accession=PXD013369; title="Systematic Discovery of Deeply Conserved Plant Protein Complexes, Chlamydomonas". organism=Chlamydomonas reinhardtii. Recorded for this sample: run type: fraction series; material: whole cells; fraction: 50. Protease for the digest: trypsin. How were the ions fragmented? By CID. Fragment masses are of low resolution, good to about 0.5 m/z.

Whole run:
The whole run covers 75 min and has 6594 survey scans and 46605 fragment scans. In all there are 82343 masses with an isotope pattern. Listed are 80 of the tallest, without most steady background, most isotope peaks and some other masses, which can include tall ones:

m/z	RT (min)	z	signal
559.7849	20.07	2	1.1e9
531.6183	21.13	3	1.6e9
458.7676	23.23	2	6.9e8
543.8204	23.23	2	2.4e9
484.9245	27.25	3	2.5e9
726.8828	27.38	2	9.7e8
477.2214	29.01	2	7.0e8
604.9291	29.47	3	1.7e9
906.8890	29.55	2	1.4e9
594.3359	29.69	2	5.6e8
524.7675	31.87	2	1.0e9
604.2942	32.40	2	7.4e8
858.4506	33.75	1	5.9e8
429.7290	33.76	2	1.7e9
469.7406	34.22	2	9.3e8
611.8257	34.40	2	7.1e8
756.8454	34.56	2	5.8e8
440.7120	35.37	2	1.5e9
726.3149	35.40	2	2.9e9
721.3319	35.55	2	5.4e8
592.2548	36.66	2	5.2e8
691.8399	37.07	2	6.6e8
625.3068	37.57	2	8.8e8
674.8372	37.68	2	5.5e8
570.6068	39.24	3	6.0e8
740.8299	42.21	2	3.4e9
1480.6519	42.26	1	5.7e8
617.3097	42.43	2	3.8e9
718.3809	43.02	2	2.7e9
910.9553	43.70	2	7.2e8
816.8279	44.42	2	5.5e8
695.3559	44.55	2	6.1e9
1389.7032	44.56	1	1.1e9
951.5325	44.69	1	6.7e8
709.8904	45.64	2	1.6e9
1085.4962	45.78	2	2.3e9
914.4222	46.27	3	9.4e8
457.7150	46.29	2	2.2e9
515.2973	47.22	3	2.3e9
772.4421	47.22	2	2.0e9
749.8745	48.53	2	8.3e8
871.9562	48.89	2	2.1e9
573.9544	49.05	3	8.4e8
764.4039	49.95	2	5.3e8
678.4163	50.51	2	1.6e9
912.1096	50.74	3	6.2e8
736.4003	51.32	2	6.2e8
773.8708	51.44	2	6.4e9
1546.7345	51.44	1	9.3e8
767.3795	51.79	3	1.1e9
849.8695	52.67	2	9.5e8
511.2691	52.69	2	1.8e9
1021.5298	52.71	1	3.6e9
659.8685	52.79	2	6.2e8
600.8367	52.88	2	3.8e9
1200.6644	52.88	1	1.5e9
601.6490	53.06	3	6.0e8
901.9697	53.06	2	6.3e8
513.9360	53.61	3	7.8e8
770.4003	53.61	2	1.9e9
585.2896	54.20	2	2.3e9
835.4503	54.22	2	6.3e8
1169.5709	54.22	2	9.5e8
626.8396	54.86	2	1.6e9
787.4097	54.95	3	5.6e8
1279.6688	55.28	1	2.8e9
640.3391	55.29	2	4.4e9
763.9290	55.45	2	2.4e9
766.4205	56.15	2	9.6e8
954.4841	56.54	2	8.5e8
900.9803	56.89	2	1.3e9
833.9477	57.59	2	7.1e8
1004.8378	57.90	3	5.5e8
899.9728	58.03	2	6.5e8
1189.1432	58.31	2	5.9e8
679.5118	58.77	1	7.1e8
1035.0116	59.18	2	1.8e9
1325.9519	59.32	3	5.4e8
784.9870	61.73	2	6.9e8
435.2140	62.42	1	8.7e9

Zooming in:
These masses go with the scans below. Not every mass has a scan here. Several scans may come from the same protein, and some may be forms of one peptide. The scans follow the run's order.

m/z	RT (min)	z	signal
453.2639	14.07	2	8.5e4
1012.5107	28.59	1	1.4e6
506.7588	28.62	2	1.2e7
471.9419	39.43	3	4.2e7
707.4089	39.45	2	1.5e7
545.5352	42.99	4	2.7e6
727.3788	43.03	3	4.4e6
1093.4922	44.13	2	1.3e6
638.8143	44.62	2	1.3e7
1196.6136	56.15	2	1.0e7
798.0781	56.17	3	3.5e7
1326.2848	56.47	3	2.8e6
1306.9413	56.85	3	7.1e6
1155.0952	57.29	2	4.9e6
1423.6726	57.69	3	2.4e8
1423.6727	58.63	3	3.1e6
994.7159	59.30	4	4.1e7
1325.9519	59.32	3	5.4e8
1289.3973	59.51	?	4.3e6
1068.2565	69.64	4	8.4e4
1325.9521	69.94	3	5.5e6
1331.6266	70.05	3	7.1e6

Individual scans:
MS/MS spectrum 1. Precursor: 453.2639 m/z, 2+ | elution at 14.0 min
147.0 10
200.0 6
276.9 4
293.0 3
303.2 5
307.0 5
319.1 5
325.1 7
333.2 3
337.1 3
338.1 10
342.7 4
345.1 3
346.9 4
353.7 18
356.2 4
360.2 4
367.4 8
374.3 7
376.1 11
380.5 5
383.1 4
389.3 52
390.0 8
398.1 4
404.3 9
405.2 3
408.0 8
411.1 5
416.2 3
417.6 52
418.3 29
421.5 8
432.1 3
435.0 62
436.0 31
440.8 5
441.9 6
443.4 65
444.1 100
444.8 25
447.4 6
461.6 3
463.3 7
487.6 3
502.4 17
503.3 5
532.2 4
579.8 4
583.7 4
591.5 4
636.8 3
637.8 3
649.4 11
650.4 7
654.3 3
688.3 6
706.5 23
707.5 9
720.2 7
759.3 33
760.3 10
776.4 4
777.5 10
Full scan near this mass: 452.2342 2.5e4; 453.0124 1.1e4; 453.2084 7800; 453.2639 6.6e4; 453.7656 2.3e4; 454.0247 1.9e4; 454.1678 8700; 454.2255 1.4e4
Candidates, best first:
- AGAGFKAGVK - 99%
Labelled peaks: 147.0 -> y1 +K | 303.2 -> y3 +GV | 374.3 -> y4 +A | 502.4 -> y5 +K | 649.4 -> y6 +F | 706.5 -> y7 +G | 353.7 -> y7^2 | 777.5 -> y8 +A | 389.3 -> y8^2 | 417.6 -> y9^2 +G | 200.0 -> b3 +AGA | 404.3 -> b5 +GF | 759.3 -> b9 | 444.1 -> prec-18^2 | 405.2 -> b5 iso1 | 503.3 -> y5 iso1 | 707.5 -> y7 iso1 | 760.3 -> b9 iso1

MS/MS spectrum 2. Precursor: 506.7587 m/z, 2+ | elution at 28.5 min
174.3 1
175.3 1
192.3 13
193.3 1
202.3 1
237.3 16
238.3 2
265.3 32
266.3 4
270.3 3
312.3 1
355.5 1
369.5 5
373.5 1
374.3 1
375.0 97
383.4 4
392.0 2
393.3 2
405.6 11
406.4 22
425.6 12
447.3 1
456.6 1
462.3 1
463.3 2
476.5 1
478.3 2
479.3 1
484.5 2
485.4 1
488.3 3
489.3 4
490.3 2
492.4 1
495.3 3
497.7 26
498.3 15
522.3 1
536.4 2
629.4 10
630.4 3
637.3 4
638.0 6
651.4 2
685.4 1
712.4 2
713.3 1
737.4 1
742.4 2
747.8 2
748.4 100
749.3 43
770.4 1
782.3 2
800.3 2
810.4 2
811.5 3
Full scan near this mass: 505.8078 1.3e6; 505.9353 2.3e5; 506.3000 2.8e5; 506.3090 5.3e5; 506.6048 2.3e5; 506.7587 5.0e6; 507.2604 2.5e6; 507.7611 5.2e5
Candidates, best first:
- YTPDYVVR - 98%
Labelled peaks: 536.4 -> y4 | 748.4 -> y6 +PD | 375.0 -> y6^2 | 425.6 -> y7^2 +T | 265.3 -> b2 +YT | 237.3 -> a2 | 497.7 -> prec-18^2 | 749.3 -> y6 iso1

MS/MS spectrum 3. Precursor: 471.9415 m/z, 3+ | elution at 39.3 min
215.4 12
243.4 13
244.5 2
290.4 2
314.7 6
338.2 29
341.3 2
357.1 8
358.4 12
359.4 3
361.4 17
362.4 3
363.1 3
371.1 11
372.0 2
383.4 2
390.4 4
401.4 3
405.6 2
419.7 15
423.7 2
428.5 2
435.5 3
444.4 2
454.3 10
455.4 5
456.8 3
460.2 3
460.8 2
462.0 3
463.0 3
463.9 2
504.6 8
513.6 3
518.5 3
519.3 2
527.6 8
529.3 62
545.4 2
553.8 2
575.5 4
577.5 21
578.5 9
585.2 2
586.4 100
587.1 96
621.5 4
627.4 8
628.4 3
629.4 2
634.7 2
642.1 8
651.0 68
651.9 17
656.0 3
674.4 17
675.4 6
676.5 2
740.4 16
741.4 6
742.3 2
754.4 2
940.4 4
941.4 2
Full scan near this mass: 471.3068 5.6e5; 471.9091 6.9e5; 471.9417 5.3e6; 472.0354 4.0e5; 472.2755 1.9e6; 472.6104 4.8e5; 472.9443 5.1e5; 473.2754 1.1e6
Candidates, best first:
- LEDLRIPPAYVK - 99%
Labelled peaks: 577.5 -> y5 | 674.4 -> y6 +P | 338.2 -> y6^2 | 529.3 -> y9^2 +LRI | 586.4 -> y10^2 +D | 651.0 -> y11^2 +E | 243.4 -> b2 +LE | 358.4 -> b3 +D | 627.4 -> b5 +LR | 740.4 -> b6 +I | 371.1 -> b6^2 | 419.7 -> b7^2 +P | 634.7 -> b11^2 | 215.4 -> a2 | 359.4 -> b3 iso1 | 578.5 -> y5 iso1 | 628.4 -> b5 iso1 | 675.4 -> y6 iso1 | 741.4 -> b6 iso1

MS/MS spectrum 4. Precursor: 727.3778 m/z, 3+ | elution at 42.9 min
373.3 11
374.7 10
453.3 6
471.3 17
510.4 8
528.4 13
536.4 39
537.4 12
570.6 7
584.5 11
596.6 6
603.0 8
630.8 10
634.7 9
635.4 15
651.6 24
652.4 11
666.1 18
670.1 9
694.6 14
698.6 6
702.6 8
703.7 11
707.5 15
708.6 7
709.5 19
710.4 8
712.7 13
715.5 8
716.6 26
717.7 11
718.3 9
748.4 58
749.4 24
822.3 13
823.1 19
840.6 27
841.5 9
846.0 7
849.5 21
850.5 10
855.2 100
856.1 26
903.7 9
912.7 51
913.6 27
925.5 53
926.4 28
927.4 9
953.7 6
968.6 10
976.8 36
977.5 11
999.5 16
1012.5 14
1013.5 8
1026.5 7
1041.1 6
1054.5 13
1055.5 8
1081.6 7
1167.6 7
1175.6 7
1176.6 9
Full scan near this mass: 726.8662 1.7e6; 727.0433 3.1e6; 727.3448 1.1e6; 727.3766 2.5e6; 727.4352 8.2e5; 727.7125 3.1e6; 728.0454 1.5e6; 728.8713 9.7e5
Candidates, best first:
- AGVKDYRLTYYTPDYVVR via the M+1 peak - 99%
Labelled peaks: 373.3 -> y3 +VVR | 536.4 -> y4 +Y | 748.4 -> y6 +PD | 849.5 -> y7 +T | 1012.5 -> y8 +Y | 1175.6 -> y9 +Y | 855.2 -> y13^2 | 912.7 -> y14^2 +D | 976.8 -> y15^2 +K | 1026.5 -> y16^2 +V | 1054.5 -> y17^2 +G | 471.3 -> b5 | 1167.6 -> b10 | 584.5 -> b10^2 | 666.1 -> b11^2 +Y | 716.6 -> b12^2 +T | 822.3 -> b14^2 +PD | 953.7 -> b16^2 +YV | 846.0 -> y13-18^2 | 453.3 -> b5-18 | 707.5 -> b12-18^2 | 651.6 -> y15^3 or y5 | 537.4 -> y4 iso1 | 749.4 -> y6 iso1 | 850.5 -> y7 iso1 | 1013.5 -> y8 iso1

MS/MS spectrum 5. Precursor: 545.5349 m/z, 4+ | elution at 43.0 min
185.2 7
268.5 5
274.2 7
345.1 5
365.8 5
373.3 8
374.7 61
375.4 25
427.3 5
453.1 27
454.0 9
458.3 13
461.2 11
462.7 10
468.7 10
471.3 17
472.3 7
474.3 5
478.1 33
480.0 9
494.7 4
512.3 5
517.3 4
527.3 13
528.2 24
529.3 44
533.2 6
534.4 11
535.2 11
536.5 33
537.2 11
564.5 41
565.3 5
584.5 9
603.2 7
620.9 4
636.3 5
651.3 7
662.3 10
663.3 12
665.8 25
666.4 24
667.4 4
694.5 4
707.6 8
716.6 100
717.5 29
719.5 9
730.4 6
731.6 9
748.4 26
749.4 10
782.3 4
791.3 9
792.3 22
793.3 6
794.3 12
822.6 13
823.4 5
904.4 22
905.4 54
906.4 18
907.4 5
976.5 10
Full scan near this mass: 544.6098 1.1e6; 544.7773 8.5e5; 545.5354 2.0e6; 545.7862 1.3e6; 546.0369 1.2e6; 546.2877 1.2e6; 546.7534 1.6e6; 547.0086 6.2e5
Relative to scan 2, the neutral mass is about 1166.61 Da heavier. The peaks in common include that scan's y4, y6 and y6^2.
Candidates, best first:
- AGVKDYRLTYYTPDYVVR - 99%
Labelled peaks: 274.2 -> y2 +VR | 373.3 -> y3 +V | 536.5 -> y4 +Y | 651.3 -> y5 +D | 748.4 -> y6 +P | 374.7 -> y6^2 | 976.5 -> y15^2 | 471.3 -> b5 | 584.5 -> b10^2 | 665.8 -> b11^2 +Y | 716.6 -> b12^2 +T | 478.1 -> b12^3 | 822.6 -> b14^2 +PD | 730.4 -> y6-18 | 707.6 -> b12-18^2 | 472.3 -> b5 iso1 | 749.4 -> y6 iso1

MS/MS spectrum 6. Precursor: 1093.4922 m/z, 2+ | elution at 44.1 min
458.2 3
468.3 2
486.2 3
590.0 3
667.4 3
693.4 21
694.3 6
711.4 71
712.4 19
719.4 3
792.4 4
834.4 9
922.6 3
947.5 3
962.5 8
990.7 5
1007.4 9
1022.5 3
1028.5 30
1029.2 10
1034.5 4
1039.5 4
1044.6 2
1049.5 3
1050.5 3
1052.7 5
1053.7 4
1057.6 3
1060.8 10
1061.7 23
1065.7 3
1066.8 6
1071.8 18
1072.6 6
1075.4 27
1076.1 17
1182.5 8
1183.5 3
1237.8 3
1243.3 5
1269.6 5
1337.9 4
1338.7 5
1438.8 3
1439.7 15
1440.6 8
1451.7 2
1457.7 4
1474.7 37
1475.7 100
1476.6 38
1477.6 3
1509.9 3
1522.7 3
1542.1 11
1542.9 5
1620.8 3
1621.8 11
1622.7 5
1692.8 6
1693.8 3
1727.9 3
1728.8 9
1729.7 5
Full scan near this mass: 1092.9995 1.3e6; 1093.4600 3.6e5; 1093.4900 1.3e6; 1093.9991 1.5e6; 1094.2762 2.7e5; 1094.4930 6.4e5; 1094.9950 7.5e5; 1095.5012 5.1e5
Candidates, best first:
- MTPQPGVPPEEC[+57.0215]GAAVAAESST - 90%
Labelled peaks: 1475.7 -> y15 | 1728.8 -> y18 +PGV | 458.2 -> b4 | 711.4 -> b7 +PGV | 1034.5 -> b10 +PPE | 1451.7 -> b14 | 1522.7 -> b15 +A | 1621.8 -> b16 +V | 1692.8 -> b17 +A | 1457.7 -> y15-18 | 693.4 -> b7-18 | 712.4 -> b7 iso1 | 1476.6 -> y15 iso1 | 1622.7 -> b16 iso1 | 1693.8 -> b17 iso1 | 1729.7 -> y18 iso1

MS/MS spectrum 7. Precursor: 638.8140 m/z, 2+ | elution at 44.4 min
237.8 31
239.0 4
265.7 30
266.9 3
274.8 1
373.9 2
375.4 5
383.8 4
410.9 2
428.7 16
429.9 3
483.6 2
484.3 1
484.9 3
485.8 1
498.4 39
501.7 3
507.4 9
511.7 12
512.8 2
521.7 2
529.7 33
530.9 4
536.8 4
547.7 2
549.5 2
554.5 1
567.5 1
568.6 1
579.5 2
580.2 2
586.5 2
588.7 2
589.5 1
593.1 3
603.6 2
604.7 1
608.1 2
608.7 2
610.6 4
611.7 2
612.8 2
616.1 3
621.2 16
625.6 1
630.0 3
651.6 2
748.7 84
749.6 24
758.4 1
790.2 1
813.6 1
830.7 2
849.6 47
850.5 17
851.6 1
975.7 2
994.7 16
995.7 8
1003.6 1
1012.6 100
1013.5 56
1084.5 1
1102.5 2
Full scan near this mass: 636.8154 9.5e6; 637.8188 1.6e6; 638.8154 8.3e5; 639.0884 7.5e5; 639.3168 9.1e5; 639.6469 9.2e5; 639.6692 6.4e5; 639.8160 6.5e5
Candidates, best first:
- TYYTPDYVVR - 99%
Labelled peaks: 651.6 -> y5 | 748.7 -> y6 +P | 849.6 -> y7 +T | 1012.6 -> y8 +Y | 529.7 -> b4 | 994.7 -> y8-18 | 579.5 -> y9-18^2 | 511.7 -> b4-18 | 630.0 -> prec-18^2 | 512.8 -> b4-18 iso1 | 530.9 -> b4 iso1 | 749.6 -> y6 iso1 | 850.5 -> y7 iso1 | 1013.5 -> y8 iso1

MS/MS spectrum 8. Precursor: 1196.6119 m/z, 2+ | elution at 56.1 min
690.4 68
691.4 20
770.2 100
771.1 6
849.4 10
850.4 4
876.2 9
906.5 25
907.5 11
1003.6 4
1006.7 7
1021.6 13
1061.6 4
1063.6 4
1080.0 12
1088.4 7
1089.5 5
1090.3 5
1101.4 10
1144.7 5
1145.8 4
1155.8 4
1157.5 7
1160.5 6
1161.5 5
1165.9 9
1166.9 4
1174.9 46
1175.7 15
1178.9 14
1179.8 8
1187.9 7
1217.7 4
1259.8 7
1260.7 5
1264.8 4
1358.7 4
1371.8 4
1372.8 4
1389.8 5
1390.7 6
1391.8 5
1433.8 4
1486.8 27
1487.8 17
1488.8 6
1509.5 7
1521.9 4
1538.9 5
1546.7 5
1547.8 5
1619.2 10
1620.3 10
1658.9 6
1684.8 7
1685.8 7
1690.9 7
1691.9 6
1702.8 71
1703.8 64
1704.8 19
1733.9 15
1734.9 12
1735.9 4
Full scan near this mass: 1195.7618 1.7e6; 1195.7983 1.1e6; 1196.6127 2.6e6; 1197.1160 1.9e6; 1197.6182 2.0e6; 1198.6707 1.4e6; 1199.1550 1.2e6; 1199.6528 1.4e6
Candidates, best first:
- LTYYTPDYVVRDTDILAAFR - 90%
Labelled peaks: 690.4 -> y6 | 906.5 -> y8 +TD | 1021.6 -> y9 +D | 1538.9 -> y13 | 770.2 -> y13^2 | 876.2 -> y15^2 +PD | 1371.8 -> b11 | 1486.8 -> b12 +D | 1702.8 -> b14 +TD | 1003.6 -> y9-18 | 1259.8 -> y11-17 | 1358.7 -> y12-17 | 1521.9 -> y13-17 | 1733.9 -> y15-17 | 1684.8 -> b14-18 | 691.4 -> y6 iso1 | 907.5 -> y8 iso1 | 1260.7 -> y11-17 iso1 | 1372.8 -> b11 iso1 | 1487.8 -> b12 iso1 | 1703.8 -> b14 iso1 | 1734.9 -> y15-17 iso1

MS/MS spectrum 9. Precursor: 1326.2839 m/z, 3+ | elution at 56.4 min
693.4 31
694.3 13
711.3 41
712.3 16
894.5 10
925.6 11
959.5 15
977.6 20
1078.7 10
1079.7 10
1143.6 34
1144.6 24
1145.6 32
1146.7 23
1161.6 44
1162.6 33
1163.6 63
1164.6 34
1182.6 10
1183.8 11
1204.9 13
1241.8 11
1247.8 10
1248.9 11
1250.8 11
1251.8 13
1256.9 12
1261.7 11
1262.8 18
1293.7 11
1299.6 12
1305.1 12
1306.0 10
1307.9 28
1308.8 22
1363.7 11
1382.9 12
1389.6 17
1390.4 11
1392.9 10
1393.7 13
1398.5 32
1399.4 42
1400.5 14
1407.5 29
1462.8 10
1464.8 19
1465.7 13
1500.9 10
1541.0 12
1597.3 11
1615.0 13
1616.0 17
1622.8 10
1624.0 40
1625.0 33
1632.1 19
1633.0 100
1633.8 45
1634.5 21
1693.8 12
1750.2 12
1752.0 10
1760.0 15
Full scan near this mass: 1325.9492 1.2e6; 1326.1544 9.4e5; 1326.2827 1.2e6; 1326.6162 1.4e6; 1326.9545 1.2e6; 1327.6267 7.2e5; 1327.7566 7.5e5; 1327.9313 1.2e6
Candidates, best first:
- MTPQPGVPPEEC[+57.0215]GAAVAAESSTGTWTTVWTDGLTSLDR via the M+1 peak - 35%
- MTPQ[+0.9840]PGVPPEEC[+57.0215]GAAVAAESSTGTWTTVWTDGLTSLDR - 10%
Either deamidation, or the instrument picked a heavier isotope.
Labelled peaks (best match): 977.6 -> y9 | 1262.8 -> y11 +VW | 1363.7 -> y12 +T | 1464.8 -> y13 +T | 1752.0 -> y15 +TW | 1633.0 -> y31^2 | 1760.0 -> y34^2 +PGV | 711.3 -> b7 | 1256.9 -> b25^2 | 959.5 -> y9-18 | 1462.8 -> y28-18^2 | 693.4 -> b7-18 | 1247.8 -> b25-18^2 | 1145.6 -> b11-18 or y10-18 | 1163.6 -> y10 or b11 | 1407.5 -> y27^2 or b28^2 | 694.3 -> b7-18 iso1 | 712.3 -> b7 iso1 | 1465.7 -> y13 iso1

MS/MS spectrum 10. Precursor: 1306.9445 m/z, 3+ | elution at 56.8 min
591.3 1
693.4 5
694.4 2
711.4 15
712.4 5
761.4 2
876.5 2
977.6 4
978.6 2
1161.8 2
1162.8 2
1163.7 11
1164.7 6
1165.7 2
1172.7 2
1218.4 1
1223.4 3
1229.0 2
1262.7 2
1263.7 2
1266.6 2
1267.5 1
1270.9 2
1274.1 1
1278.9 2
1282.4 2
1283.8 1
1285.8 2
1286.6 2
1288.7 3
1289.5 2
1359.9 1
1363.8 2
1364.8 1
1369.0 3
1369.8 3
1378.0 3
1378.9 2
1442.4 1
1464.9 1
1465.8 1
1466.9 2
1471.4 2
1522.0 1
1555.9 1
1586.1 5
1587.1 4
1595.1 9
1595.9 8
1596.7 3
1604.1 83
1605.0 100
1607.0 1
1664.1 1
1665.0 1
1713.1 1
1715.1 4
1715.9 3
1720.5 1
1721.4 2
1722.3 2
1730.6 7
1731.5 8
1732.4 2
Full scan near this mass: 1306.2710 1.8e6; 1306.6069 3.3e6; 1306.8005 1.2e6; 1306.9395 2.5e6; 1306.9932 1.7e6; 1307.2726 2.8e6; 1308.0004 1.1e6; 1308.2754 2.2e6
Candidates, best first:
- MTPQPGVPPEECGAAVAAESSTGTWTTVWTDGLTSLDR - 90%
Labelled peaks: 761.4 -> y7 | 977.6 -> y9 +TD | 1262.7 -> y11 +VW | 1605.0 -> y31^2 | 711.4 -> b7 | 693.4 -> b7-18 | 1163.7 -> y10 or b11 | 712.4 -> b7 iso1 | 978.6 -> y9 iso1 | 1263.7 -> y11 iso1

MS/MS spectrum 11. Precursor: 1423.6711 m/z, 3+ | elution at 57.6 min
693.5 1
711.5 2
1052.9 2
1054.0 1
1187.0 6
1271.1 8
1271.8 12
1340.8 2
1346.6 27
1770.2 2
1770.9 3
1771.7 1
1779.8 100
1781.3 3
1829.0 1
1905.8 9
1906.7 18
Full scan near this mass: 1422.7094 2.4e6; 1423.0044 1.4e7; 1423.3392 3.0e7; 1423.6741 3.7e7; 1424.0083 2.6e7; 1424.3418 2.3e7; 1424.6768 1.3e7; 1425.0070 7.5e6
Candidates, best first:
- MTPQPGVPPEEC[+57.0215]GAAVAAESSTGTWTTVWTDGLTSLDRYK via the M+2 peak - 60%
Labelled peaks: 1905.8 -> y36^2 | 1271.1 -> y36^3 | 711.5 -> b7

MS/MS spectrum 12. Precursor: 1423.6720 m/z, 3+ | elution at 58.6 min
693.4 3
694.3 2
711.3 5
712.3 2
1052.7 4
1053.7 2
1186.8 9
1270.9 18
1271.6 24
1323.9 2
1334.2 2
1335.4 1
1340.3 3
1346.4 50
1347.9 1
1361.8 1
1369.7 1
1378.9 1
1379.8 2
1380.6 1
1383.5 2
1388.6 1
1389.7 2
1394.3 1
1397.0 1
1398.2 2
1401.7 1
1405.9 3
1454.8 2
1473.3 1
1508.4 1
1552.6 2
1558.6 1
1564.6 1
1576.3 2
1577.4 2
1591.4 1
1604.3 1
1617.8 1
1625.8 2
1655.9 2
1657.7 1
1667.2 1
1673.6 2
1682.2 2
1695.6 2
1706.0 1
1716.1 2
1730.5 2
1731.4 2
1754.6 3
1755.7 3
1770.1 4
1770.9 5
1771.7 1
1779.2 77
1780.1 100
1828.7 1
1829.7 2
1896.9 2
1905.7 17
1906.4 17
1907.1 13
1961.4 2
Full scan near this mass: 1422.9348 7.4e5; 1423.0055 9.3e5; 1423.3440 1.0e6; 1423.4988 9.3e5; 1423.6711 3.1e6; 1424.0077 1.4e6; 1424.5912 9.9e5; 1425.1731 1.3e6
Candidates, best first:
- MTPQPGVPPEEC[+57.0215]GAAVAAESSTGTWTTVWTDGLTSLDRYK via the M+2 peak - 90%
Labelled peaks: 1052.7 -> y9 | 1755.7 -> y15 | 1730.5 -> y32^2 | 1779.2 -> y33^2 +P | 1905.7 -> y36^2 +PGV | 1270.9 -> y36^3 | 711.3 -> b7 | 1770.1 -> y33-18^2 | 693.4 -> b7-18 | 712.3 -> b7 iso1 | 1053.7 -> y9 iso1

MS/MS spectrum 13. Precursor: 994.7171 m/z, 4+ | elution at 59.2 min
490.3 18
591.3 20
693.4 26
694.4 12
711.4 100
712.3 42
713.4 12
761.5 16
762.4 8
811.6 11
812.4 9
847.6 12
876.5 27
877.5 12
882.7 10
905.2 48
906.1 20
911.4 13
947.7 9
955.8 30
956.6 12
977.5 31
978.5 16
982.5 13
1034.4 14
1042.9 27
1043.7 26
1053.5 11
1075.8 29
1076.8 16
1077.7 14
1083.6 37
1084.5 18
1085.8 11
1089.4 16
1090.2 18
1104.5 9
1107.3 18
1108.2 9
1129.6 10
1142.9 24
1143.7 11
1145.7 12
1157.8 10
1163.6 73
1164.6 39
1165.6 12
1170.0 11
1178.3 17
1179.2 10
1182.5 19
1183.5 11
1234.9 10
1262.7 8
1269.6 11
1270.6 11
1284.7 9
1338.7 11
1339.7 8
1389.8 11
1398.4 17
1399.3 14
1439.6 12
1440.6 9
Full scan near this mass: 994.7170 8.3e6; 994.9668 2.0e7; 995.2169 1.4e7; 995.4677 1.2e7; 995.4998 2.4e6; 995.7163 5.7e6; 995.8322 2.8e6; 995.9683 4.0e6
Against scan 10, the neutral mass is about 57.03 Da heavier. Shared peaks include that scan's b7, y7, y9 and y11.
Candidates, best first:
- MTPQPGVPPEEC[+57.0215]GAAVAAESSTGTWTTVWTDGLTSLDR - 90%
Labelled peaks: 490.3 -> y4 | 591.3 -> y5 +T | 761.5 -> y7 +GL | 876.5 -> y8 +D | 977.5 -> y9 +T | 1262.7 -> y11 +VW | 905.2 -> y16^2 | 955.8 -> y17^2 +T | 1107.3 -> y20^2 +ESS | 1142.9 -> y21^2 +A | 1178.3 -> y22^2 +A | 711.4 -> b7 | 693.4 -> b7-18 | 1034.4 -> b10 or b21^2 | 694.4 -> b7-18 iso1 | 712.3 -> b7 iso1 | 762.4 -> y7 iso1 | 877.5 -> y8 iso1 | 978.5 -> y9 iso1

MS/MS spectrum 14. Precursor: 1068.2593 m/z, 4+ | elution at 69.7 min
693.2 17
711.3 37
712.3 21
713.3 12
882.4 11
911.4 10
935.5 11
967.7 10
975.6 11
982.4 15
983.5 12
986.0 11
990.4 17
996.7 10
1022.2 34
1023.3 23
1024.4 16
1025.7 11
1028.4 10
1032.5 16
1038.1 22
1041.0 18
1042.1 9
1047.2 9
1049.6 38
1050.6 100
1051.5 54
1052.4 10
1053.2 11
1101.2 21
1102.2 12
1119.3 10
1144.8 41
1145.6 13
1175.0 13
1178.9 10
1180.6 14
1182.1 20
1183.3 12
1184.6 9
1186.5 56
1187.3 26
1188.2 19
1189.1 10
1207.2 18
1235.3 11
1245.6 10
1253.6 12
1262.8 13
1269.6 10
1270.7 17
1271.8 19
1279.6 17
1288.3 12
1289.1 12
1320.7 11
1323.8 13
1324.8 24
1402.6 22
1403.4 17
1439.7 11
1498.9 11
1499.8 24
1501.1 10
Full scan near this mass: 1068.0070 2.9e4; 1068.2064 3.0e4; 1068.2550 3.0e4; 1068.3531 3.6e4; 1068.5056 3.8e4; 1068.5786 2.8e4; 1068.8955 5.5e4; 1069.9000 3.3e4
Candidates, best first:
- MTPQPGVPPEEC[+57.0215]GAAVAAESSTGTWTTVWTDGLTSLDRYK via the M+3 peak - 90%
Labelled peaks: 882.4 -> y7 | 1022.2 -> y17^2 | 1050.6 -> y18^2 +G | 1101.2 -> y19^2 +T | 1144.8 -> y20^2 +S | 1288.3 -> y23^2 +AES | 1186.5 -> y33^3 | 711.3 -> b7 | 990.4 -> b20^2 | 1323.8 -> y24^2 or b12 | 712.3 -> b7 iso1

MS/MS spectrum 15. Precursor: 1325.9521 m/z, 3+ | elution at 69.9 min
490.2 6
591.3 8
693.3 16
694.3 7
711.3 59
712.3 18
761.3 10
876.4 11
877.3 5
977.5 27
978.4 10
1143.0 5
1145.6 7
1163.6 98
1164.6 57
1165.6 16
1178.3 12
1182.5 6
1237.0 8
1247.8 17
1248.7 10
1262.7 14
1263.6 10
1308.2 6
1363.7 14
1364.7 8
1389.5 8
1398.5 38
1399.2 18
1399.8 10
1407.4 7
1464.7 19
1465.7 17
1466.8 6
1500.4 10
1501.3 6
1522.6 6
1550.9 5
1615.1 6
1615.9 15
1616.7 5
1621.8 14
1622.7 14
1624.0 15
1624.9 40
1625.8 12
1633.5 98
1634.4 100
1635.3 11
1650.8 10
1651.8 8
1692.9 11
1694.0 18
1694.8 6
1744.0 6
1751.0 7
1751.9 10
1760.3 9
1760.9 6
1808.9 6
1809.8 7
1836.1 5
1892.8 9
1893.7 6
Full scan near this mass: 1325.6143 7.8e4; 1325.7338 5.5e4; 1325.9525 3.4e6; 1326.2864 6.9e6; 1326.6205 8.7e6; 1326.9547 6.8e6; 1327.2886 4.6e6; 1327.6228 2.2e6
The same neutral mass as scan 13, in a different charge state, but 11 min later. The peaks in common include that scan's y4, y5, y7, y8, y9, y11, y21^2 and y22^2.
Candidates, best first:
- MTPQPGVPPEEC[+57.0215]GAAVAAESSTGTWTTVWTDGLTSLDR - 90%
Labelled peaks: 490.2 -> y4 | 591.3 -> y5 +T | 761.3 -> y7 +GL | 876.4 -> y8 +D | 977.5 -> y9 +T | 1262.7 -> y11 +VW | 1363.7 -> y12 +T | 1464.7 -> y13 +T | 1650.8 -> y14 +W | 1751.9 -> y15 +T | 1808.9 -> y16 +G | 1143.0 -> y21^2 | 1178.3 -> y22^2 +A | 1633.5 -> y31^2 | 1760.3 -> y34^2 +PGV | 711.3 -> b7 | 1522.6 -> b15 | 1621.8 -> b16 +V | 1692.9 -> b17 +A | 1892.8 -> b19 +AE | 1500.4 -> b29^2 | 1550.9 -> b30^2 +T | 1744.0 -> b34^2 | 1751.0 -> y34-18^2 | 693.3 -> b7-18 | 1247.8 -> b25-18^2 | 1163.6 -> y10 or b11 | 1398.5 -> b28-18^2 or y27-18^2 | 712.3 -> b7 iso1 | 877.3 -> y8 iso1 | 978.4 -> y9 iso1 | 1263.6 -> y11 iso1 | 1364.7 -> y12 iso1 | 1465.7 -> y13 iso1 | 1622.7 -> b16 iso1 | 1651.8 -> y14 iso1 | 1809.8 -> y16 iso1 | 1893.7 -> b19 iso1

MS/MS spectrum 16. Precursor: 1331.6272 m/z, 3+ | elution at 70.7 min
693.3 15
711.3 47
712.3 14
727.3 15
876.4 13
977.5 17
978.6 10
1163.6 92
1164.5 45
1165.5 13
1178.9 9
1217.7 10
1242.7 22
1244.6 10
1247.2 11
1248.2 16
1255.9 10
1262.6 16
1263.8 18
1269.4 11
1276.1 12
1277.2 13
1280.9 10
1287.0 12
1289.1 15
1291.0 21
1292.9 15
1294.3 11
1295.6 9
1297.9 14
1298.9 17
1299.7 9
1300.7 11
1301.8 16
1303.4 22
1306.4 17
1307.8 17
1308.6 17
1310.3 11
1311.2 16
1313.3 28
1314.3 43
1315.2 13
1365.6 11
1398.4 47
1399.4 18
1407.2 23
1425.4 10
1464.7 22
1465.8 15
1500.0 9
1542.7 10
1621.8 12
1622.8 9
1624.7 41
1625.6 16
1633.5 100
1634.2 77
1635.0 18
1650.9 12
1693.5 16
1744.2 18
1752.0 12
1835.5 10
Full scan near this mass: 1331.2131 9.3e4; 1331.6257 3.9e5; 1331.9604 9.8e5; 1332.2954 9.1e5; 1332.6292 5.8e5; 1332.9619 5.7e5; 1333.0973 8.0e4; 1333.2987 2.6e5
Candidates, best first:
- MTPQLGVPPEEC[+57.0215]GAAVAAESSTGTWTTVWTDGLTSLDR via the M+1 peak - 40%
Labelled peaks: 876.4 -> y8 | 977.5 -> y9 +T | 1163.6 -> y10 +W | 1262.6 -> y11 +V | 1464.7 -> y13 +TT | 1650.9 -> y14 +W | 1298.9 -> y25^2 | 1407.2 -> y27^2 +C[+57.0215]G | 1633.5 -> y31^2 | 727.3 -> b7 | 1365.6 -> b27^2 | 1244.6 -> y11-18 | 1398.4 -> y27-18^2 | 1752.0 -> b34^2 or y15 | 978.6 -> y9 iso1 | 1164.5 -> y10 iso1 | 1465.8 -> y13 iso1

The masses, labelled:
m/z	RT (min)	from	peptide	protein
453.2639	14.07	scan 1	AGAGFKAGVK	rbcL
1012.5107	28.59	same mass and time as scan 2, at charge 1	YTPDYVVR	rbcL
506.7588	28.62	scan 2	YTPDYVVR	rbcL
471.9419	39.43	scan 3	LEDLRIPPAYVK	rbcL
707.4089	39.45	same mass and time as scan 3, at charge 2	LEDLRIPPAYVK	rbcL
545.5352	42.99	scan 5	AGVKDYRLTYYTPDYVVR	rbcL
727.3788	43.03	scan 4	AGVKDYRLTYYTPDYVVR via the M+1 peak	rbcL
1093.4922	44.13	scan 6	MTPQPGVPPEEC[+57.0215]GAAVAAESST	a variant or close relative of rbcL
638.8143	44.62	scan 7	TYYTPDYVVR	rbcL
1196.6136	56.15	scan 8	LTYYTPDYVVRDTDILAAFR	rbcL
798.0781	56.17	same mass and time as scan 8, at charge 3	LTYYTPDYVVRDTDILAAFR	rbcL
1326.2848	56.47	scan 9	MTPQPGVPPEEC[+57.0215]GAAVAAESSTGTWTTVWTDGLTSLDR via the M+1 peak (only a guess)	a variant or close relative of rbcL, if the peptide is right
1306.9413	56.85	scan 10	MTPQPGVPPEECGAAVAAESSTGTWTTVWTDGLTSLDR	a variant or close relative of rbcL
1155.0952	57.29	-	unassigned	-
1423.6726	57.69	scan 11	MTPQPGVPPEEC[+57.0215]GAAVAAESSTGTWTTVWTDGLTSLDRYK via the M+2 peak (uncertain)	a variant or close relative of rbcL, if the peptide is right
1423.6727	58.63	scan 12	MTPQPGVPPEEC[+57.0215]GAAVAAESSTGTWTTVWTDGLTSLDRYK via the M+2 peak	a variant or close relative of rbcL
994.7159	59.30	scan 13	MTPQPGVPPEEC[+57.0215]GAAVAAESSTGTWTTVWTDGLTSLDR	a variant or close relative of rbcL
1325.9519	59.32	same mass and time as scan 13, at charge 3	MTPQPGVPPEEC[+57.0215]GAAVAAESSTGTWTTVWTDGLTSLDR	a variant or close relative of rbcL
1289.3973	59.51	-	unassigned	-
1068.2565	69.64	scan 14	MTPQPGVPPEEC[+57.0215]GAAVAAESSTGTWTTVWTDGLTSLDRYK via the M+3 peak	a variant or close relative of rbcL
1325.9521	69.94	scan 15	MTPQPGVPPEEC[+57.0215]GAAVAAESSTGTWTTVWTDGLTSLDR	a variant or close relative of rbcL
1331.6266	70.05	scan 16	MTPQLGVPPEEC[+57.0215]GAAVAAESSTGTWTTVWTDGLTSLDR via the M+1 peak (only a guess)	rbcL, if the peptide is right

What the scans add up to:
- Scans 1, 2, 3, 4, 5, 6, 7, 8, 10, 12, 13, 14 and 15: 9 peptides of Ribulose bisphosphate carboxylase large chain (rbcL, P00877) or of its close relatives. Scans 9, 11 and 16 may belong here too.